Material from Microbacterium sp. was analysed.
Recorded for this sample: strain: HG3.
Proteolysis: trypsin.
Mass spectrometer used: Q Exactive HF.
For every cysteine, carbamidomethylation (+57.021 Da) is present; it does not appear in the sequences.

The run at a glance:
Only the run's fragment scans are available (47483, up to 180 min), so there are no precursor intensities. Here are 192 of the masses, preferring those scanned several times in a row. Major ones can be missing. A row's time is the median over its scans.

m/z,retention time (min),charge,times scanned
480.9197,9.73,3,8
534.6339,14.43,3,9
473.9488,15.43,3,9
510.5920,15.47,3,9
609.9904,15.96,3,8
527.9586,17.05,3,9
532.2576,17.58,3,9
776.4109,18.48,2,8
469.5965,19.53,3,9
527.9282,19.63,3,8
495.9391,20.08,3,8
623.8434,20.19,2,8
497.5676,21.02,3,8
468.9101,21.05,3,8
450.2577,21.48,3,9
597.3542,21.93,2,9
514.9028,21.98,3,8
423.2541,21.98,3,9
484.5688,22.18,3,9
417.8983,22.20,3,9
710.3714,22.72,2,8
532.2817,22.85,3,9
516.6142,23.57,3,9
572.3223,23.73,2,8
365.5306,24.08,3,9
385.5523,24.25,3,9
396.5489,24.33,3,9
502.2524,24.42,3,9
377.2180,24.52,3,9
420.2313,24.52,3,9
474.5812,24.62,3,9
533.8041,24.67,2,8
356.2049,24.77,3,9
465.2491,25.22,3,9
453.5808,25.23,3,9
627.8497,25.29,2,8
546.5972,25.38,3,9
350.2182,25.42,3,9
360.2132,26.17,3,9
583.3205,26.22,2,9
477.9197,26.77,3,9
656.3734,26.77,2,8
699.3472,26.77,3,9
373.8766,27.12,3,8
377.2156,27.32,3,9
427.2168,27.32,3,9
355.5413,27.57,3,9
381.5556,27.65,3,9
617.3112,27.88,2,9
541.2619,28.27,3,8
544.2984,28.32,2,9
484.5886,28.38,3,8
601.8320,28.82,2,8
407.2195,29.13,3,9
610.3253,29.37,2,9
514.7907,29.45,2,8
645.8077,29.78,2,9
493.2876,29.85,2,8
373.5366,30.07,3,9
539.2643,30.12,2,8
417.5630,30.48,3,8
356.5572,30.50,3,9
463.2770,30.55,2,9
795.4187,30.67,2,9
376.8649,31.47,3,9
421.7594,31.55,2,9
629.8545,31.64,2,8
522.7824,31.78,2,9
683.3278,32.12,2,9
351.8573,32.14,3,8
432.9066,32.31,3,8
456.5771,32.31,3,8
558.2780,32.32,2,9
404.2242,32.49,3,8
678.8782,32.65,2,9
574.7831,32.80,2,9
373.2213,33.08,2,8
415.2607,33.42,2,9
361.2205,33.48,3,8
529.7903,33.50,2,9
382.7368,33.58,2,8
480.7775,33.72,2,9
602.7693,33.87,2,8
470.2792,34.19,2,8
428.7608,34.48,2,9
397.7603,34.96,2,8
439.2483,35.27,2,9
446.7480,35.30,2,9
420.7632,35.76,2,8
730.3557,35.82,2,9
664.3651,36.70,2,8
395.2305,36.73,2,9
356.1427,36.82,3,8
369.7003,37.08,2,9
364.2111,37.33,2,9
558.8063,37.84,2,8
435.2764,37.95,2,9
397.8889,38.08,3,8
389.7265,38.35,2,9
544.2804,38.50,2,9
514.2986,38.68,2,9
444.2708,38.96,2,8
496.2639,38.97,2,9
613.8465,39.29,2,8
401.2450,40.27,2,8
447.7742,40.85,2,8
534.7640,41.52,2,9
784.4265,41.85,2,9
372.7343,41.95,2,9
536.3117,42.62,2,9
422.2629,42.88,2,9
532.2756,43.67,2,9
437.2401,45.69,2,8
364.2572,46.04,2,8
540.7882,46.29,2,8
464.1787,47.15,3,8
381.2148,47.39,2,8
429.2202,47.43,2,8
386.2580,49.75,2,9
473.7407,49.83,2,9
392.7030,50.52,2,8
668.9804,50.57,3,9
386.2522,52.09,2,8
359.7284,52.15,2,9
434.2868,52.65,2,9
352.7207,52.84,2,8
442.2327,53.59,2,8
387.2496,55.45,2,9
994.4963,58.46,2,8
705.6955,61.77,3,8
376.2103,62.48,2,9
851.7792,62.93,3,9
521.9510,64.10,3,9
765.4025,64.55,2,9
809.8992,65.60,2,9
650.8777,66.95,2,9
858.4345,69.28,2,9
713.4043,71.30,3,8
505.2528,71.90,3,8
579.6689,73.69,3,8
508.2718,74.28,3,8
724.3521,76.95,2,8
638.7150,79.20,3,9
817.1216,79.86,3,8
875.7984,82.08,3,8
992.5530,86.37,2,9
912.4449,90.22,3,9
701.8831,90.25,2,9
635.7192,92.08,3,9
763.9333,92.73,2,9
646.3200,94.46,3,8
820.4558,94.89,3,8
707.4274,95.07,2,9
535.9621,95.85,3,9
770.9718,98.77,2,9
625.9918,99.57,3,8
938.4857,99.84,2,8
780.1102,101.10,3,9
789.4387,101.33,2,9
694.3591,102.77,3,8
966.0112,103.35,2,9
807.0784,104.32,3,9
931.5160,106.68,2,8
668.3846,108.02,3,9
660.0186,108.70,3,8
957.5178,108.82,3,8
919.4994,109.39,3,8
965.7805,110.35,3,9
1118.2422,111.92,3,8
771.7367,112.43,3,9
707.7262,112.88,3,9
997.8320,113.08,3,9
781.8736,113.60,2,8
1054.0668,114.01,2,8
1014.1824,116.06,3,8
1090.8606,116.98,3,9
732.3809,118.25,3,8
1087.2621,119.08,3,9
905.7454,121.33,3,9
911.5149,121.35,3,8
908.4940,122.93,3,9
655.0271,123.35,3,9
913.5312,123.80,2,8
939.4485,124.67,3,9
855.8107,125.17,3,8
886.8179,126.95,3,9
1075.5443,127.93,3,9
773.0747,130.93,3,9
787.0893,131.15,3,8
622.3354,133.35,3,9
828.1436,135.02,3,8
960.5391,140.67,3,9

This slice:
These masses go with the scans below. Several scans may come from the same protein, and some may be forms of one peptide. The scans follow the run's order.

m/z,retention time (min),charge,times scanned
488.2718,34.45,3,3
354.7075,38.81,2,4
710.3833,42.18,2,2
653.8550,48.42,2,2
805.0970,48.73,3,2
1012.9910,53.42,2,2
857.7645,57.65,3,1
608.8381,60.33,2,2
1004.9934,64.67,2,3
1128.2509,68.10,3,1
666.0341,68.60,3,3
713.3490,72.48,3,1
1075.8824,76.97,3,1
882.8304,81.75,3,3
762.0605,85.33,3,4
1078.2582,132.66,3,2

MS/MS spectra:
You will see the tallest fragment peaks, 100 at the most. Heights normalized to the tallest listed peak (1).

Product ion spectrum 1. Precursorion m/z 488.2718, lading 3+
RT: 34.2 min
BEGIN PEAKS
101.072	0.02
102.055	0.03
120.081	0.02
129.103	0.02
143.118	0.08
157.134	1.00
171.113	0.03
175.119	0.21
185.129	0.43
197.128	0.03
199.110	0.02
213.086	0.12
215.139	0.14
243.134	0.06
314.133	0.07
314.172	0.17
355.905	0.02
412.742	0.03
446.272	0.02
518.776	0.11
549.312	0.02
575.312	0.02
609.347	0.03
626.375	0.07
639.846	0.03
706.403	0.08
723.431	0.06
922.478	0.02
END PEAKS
Best hit: AIELPDTPPPTRR
Confidence: confident
Alternative assignments: n/a
Protein: Inorganic phosphate transporter (NMQ05_10505, A0ACD4B1W1, Microbacterium maritypicum)
Annotated peaks: imm E 102.055 | a2+ 157.134 | internal TP-CO 171.113 | y1+ 175.119 | b2+ 185.129 | internal TP 199.110 | internal PD 213.086 | internal IE-CO 215.139 | internal IE 243.134 | internal PDT 314.133 | b3+ 314.172 | y7++ 412.742 | y9++ 518.776 | internal PPPTR 549.312 | y5-NH3+ 609.347 | y5+ 626.375 | y11++ 639.846 | y6-NH3+ 706.403 | y6+ 723.431 | y8-NH3+ 922.478

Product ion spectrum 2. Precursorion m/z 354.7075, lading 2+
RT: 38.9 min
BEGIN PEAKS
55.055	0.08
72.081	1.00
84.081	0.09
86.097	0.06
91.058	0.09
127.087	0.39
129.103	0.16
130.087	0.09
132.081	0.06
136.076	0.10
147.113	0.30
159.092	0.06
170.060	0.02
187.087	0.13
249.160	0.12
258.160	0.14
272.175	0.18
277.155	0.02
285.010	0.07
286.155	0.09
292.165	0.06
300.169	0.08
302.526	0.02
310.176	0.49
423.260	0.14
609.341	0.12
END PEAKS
Best hit: not identified

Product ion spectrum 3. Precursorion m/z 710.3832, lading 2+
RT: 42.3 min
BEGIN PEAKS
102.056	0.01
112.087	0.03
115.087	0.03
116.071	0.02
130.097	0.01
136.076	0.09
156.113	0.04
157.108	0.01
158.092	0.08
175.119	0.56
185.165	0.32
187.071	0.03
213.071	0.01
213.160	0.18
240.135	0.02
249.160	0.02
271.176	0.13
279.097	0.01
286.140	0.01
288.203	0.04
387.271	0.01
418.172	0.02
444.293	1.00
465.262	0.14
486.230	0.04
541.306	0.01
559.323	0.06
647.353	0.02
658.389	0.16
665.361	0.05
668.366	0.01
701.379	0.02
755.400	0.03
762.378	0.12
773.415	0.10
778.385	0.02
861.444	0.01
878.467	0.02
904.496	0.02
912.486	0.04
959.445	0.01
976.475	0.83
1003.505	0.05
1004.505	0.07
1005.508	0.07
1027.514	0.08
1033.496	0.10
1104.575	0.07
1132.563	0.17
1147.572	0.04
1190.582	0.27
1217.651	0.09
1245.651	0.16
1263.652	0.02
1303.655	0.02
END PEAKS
Best hit: VIYDRDVDGVLR
Confidence: confident
Alternative assignments: n/a
Annotated peaks: imm R-NH3 112.087 | imm Y 136.076 | y1-H2O+ 157.108 | y1-NH3+ 158.092 | y1+ 175.119 | a2+ 185.165 | b2+ 213.160 | y2-NH3+ 271.176 | internal YD 279.097 | y2+ 288.203 | y3+ 387.271 | y4+ 444.293 | y8++ 465.262 | internal DRDV 486.230 | y5-H2O+ 541.306 | y5+ 559.323 | b5+ 647.353 | y6+ 658.389 | p-H2O++ 701.379 | y7-H2O+ 755.400 | b6+ 762.378 | y7+ 773.415 | b7+ 861.444 | y8-NH3+ 912.486 | b8-NH3+ 959.445 | b8+ 976.475 | a9+ 1005.508 | y9-NH3+ 1027.514 | b9+ 1033.496 | a10+ 1104.575 | b10+ 1132.563 | y10-NH3+ 1190.582 | a11+ 1217.651 | b11+ 1245.651 | y11-NH3+ 1303.655

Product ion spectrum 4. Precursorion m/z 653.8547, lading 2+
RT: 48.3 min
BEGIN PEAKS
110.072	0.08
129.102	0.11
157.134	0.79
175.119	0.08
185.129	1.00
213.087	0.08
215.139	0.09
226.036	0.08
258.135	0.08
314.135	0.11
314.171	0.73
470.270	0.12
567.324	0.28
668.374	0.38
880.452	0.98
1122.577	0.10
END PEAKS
Relative to scan 1, this peptide measures about 156.10 Da lighter. Recurring here: scan 1's b2+, b3+ and y1+. Shifted by that mass: scan 1's y5+ to 470.270 (y4+ here), y6+ to 567.324 (y5+ here).
Best hit: AIELPDTPPPTR
Confidence: confident
Alternative assignments: n/a
Protein: Inorganic phosphate transporter (NMQ05_10505, A0ACD4B1W1, Microbacterium maritypicum)
Annotated peaks: a2+ 157.134 | y1+ 175.119 | b2+ 185.129 | internal PD 213.087 | internal PDT 314.135 | b3+ 314.171 | y4+ 470.270 | y5+ 567.324 | y6+ 668.374 | y8+ 880.452 | y10+ 1122.577

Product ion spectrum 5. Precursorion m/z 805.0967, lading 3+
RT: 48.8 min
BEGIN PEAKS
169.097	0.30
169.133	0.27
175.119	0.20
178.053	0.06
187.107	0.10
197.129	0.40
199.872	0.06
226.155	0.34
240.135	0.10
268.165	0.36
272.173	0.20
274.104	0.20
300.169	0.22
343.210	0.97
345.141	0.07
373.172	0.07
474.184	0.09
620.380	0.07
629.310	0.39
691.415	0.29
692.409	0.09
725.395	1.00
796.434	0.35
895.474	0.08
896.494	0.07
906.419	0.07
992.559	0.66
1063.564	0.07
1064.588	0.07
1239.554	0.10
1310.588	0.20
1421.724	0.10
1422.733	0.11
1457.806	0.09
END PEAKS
Best hit: VSADAESAPKPPTVAPVAPAVDPAR
Confidence: fairly confident
Alternative assignments: n/a
Annotated peaks: b2-H2O+ 169.097 | internal PV-CO 169.133 | y1+ 175.119 | b2+ 187.107 | internal PV 197.129 | internal PK 226.155 | b3-H2O+ 240.135 | internal VAP 268.165 | internal SAD 274.104 | y3+ 343.210 | internal SADA 345.141 | b4+ 373.172 | internal PKPPTV 620.380 | y7+ 725.395 | y8+ 796.434 | y10+ 992.559 | b15+ 1421.724 | b15+ isotope 1422.733 | y15+ 1457.806

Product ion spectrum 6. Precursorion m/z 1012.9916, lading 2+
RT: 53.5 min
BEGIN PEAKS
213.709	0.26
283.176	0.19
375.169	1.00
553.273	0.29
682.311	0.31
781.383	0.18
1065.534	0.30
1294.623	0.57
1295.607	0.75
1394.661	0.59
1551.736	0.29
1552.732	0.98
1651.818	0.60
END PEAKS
Best hit: NLM[+15.9949]VSAVNDGQVVEGGYTR
Confidence: fairly confident
Alternative assignments: n/a
Annotated peaks: b3+ 375.169 | y5+ 553.273 | y6+ 682.311 | y7+ 781.383 | y10+ 1065.534 | y15+ 1551.736

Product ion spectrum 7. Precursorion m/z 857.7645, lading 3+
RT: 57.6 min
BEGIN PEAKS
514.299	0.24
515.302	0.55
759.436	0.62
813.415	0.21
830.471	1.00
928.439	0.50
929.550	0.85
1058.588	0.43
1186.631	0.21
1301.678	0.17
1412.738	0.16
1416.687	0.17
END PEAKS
Best hit: AEEVRVEDKVDDQEVATQLLER
Confidence: fairly confident
Alternative assignments: n/a
Annotated peaks: y6+ 759.436 | b7+ 813.415 | y7+ 830.471 | b8+ 928.439 | y8+ 929.550 | y9+ 1058.588 | y10+ 1186.631 | y11+ 1301.678 | y12+ 1416.687

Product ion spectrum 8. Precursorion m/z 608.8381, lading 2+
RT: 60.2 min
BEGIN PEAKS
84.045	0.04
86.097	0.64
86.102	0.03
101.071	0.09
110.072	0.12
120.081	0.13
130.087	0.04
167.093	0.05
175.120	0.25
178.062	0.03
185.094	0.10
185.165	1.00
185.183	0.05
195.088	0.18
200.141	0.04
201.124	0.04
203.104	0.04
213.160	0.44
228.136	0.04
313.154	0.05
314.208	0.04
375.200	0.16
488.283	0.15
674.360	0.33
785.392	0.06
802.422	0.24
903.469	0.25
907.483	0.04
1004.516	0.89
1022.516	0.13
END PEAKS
Best hit: LVTTQWLAER
Confidence: confident
Alternative assignments: n/a
Protein: Sulfurtransferase (NMQ05_08525, A0ACD4BAV4, Microbacterium maritypicum)
Annotated peaks: imm E-H2O 84.045 | imm L/I 86.097 | imm Q 101.071 | y1+ 175.120 | internal TT-H2O 185.094 | a2+ 185.165 | internal VT 201.124 | internal TT 203.104 | b2+ 213.160 | b3+ 314.208 | y3+ 375.200 | y4+ 488.283 | y5+ 674.360 | y6-NH3+ 785.392 | y6+ 802.422 | y7+ 903.469 | y8+ 1004.516

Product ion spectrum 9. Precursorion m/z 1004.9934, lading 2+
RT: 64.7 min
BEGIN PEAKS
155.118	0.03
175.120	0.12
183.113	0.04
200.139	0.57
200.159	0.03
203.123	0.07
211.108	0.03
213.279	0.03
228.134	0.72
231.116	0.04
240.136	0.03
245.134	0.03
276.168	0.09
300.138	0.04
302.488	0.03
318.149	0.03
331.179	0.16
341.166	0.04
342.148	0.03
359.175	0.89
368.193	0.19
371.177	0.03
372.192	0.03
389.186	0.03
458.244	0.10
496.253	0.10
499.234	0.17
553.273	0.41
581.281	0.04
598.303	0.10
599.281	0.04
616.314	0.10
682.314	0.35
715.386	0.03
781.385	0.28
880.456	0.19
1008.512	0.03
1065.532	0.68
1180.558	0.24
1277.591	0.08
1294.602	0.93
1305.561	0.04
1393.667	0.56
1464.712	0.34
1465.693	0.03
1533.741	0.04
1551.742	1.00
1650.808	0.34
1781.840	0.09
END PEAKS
Compared with scan 6, the neutral mass is about 16.00 Da lighter. Recurring here: scan 6's y5+, y6+, y7+, y10+ and y15+. Shifted by that mass: that scan's b3+ to 359.175.
Best hit: NLMVSAVNDGQVVEGGYTR
Confidence: confident
Alternative assignments: n/a
Annotated peaks: y1+ 175.120 | a2+ 200.139 | internal MV-CO 203.123 | b2-NH3+ 211.108 | b2+ 228.134 | internal MV 231.116 | internal LM 245.134 | y2+ 276.168 | internal MVS-H2O 300.138 | internal MVS 318.149 | a3+ 331.179 | b3-H2O+ 341.166 | b3-NH3+ 342.148 | b3+ 359.175 | internal MVSA 389.186 | b4+ 458.244 | y4+ 496.253 | y5+ 553.273 | b6-H2O+ 598.303 | b6-NH3+ 599.281 | b6+ 616.314 | y6+ 682.314 | b7+ 715.386 | y7+ 781.385 | y8+ 880.456 | y9+ 1008.512 | y10+ 1065.532 | y11+ 1180.558 | y12-NH3+ 1277.591 | y12+ 1294.602 | y13+ 1393.667 | y14+ 1464.712 | y15-H2O+ 1533.741 | y15+ 1551.742 | y16+ 1650.808 | y17+ 1781.840

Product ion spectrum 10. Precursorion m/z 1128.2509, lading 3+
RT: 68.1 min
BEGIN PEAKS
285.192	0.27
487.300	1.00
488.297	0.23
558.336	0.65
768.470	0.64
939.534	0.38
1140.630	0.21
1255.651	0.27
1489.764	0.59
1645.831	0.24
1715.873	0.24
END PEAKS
Best hit: AAGLTVEDVRPAPGPAYAGVSFDAEGNPIAPSKR at M+2
Confidence: tentative
Alternative assignments: n/a
Protein: DUF1990 domain-containing protein (MLI01_09270, A0A4Y4B5R6, Microbacterium maritypicum), if the peptide is right
Annotated peaks: y4+ 487.300 | y5+ 558.336 | y7+ 768.470 | y9+ 939.534 | y17+ 1715.873

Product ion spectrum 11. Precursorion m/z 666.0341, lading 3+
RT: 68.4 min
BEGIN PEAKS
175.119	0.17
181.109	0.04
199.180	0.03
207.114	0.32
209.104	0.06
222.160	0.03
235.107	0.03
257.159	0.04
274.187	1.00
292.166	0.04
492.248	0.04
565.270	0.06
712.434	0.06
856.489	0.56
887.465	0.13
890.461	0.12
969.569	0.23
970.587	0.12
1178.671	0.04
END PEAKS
Best hit: AYKEDVLAHIGSPLIDVR
Confidence: fairly confident
Alternative assignments: n/a
Protein: Sulfurtransferase (NMQ05_08525, A0ACD4BAV4, Microbacterium maritypicum)
Annotated peaks: y1+ 175.119 | internal AH-CO 181.109 | a2+ 207.114 | internal AH 209.104 | b2+ 235.107 | y2-NH3+ 257.159 | y2+ 274.187 | internal YK 292.166 | b4+ 492.248 | y6+ 712.434 | y8+ 856.489 | b8+ 890.461 | y9+ 969.569

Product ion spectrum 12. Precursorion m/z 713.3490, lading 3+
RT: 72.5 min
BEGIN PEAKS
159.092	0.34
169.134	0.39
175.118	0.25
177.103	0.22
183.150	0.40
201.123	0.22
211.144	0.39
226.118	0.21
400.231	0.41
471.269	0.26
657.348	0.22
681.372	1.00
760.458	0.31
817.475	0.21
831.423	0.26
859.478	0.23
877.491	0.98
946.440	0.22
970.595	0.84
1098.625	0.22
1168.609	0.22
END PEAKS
Best hit: GFIKVDQAFDADSSWAPQR
Confidence: fairly confident
Alternative assignments: n/a
Annotated peaks: imm W 159.092 | y1+ 175.118 | a2+ 177.103 | y3+ 400.231 | y4+ 471.269 | y5+ 657.348 | b8+ 859.478 | y8+ 946.440
Probable second peptide in the scan: RPVVNDPVYGAPIVTSLVNK, 3+, precursor 713.40. Ions: b6+ 681.372 | y7+ 760.458 | b8+ 877.491 | y9+ 970.595 | b11+ 1168.609

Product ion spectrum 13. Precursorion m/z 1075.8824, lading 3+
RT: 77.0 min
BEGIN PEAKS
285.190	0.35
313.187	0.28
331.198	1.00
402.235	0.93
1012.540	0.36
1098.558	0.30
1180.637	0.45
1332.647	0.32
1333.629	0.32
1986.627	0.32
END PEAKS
Best hit: AAGLTVEDVRPAPGPAYAGVSFDAEGNPIAPSK at M+1
Confidence: tentative
Alternative assignments: n/a
Protein: DUF1990 domain-containing protein (MLI01_09270, A0A4Y4B5R6, Microbacterium maritypicum), if the peptide is right
Annotated peaks: a4+ 285.190 | b4+ 313.187 | y3+ 331.198 | y4+ 402.235 | b10+ 1012.540 | b12+ 1180.637 | y13+ 1332.647

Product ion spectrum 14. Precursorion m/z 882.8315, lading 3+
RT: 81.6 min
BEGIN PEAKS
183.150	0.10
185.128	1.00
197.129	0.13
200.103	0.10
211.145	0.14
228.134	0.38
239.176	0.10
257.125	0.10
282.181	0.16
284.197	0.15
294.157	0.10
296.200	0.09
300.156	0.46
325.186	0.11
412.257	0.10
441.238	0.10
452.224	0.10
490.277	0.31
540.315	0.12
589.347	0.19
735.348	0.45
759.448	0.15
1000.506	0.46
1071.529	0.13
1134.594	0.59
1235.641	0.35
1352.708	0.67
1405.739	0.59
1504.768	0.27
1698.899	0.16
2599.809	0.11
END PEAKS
Best hit: ALVQAGIPVVGHVGLTPQTATALGGYR
Confidence: fairly confident
Alternative assignments: n/a
Annotated peaks: b2+ 185.128 | internal LGG 228.134 | internal QAG 257.125 | b3+ 284.197 | internal VGH 294.157 | internal PVV 296.200 | b4+ 412.257 | y4+ 452.224 | internal PVVGH 490.277 | b6+ 540.315 | internal PVVGHV 589.347 | y11+ 1134.594 | y12+ 1235.641 | y14+ 1405.739 | y17+ 1698.899

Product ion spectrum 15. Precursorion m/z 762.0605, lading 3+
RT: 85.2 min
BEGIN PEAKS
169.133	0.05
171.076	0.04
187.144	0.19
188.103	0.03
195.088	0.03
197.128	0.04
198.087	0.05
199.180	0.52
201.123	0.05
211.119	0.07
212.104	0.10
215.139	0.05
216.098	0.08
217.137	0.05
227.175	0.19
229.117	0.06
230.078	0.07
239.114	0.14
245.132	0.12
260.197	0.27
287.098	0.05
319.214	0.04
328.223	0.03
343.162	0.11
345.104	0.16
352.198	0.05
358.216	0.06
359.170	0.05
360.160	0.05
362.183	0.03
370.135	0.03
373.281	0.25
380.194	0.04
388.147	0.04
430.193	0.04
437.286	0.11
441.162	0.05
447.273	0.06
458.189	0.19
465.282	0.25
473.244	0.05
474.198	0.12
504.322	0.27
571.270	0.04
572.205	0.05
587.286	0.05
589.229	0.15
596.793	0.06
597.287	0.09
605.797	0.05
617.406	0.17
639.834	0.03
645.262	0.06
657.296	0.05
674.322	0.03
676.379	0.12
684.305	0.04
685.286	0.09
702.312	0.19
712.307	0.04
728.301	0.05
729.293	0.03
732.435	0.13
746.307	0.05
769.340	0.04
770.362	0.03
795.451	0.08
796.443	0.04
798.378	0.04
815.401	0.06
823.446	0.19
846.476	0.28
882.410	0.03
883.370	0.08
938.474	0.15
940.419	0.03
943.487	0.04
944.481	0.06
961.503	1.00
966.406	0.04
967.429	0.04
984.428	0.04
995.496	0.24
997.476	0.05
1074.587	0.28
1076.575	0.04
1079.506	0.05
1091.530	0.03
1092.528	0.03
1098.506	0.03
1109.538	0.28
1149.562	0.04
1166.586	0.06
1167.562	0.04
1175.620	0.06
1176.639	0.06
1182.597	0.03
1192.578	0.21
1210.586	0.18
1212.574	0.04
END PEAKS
Best hit: no reliable match

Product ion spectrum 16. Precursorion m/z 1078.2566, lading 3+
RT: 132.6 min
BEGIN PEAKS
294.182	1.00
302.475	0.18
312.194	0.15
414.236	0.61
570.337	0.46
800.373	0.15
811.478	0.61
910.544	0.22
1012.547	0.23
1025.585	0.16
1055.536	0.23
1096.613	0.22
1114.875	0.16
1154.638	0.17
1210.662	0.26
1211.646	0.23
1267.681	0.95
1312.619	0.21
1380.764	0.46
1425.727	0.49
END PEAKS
Best hit: not identified

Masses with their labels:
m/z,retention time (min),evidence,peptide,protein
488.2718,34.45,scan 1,AIELPDTPPPTRR,Inorganic phosphate transporter (A0ACD4B1W1)
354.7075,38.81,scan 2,unassigned,-
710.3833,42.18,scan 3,VIYDRDVDGVLR,-
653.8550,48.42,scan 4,AIELPDTPPPTR,Inorganic phosphate transporter (A0ACD4B1W1)
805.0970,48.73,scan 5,VSADAESAPKPPTVAPVAPAVDPAR,-
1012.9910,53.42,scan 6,NLM[+15.9949]VSAVNDGQVVEGGYTR,-
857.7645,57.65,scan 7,AEEVRVEDKVDDQEVATQLLER,-
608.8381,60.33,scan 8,LVTTQWLAER,Sulfurtransferase (A0ACD4BAV4)
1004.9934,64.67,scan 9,NLMVSAVNDGQVVEGGYTR,-
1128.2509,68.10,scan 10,AAGLTVEDVRPAPGPAYAGVSFDAEGNPIAPSKR at M+2 (uncertain),"DUF1990 domain-containing protein (A0A4Y4B5R6), if the peptide is right"
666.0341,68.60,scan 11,AYKEDVLAHIGSPLIDVR,Sulfurtransferase (A0ACD4BAV4)
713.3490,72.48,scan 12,GFIKVDQAFDADSSWAPQR,-
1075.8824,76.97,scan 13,AAGLTVEDVRPAPGPAYAGVSFDAEGNPIAPSK at M+1 (uncertain),"DUF1990 domain-containing protein (A0A4Y4B5R6), if the peptide is right"
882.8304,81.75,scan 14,ALVQAGIPVVGHVGLTPQTATALGGYR,-
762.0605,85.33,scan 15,unassigned,-
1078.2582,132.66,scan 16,unassigned,-

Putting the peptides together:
- Scans 1 and 4: 2 peptides of Inorganic phosphate transporter (NMQ05_10505, A0ACD4B1W1, Microbacterium maritypicum). These scans cover residues 383-395 of its 459 residues.
- Scans 8 and 11: 2 peptides of Sulfurtransferase (NMQ05_08525, A0ACD4BAV4, Microbacterium maritypicum). These scans cover residues 21-30 and 161-178 of its 297 residues.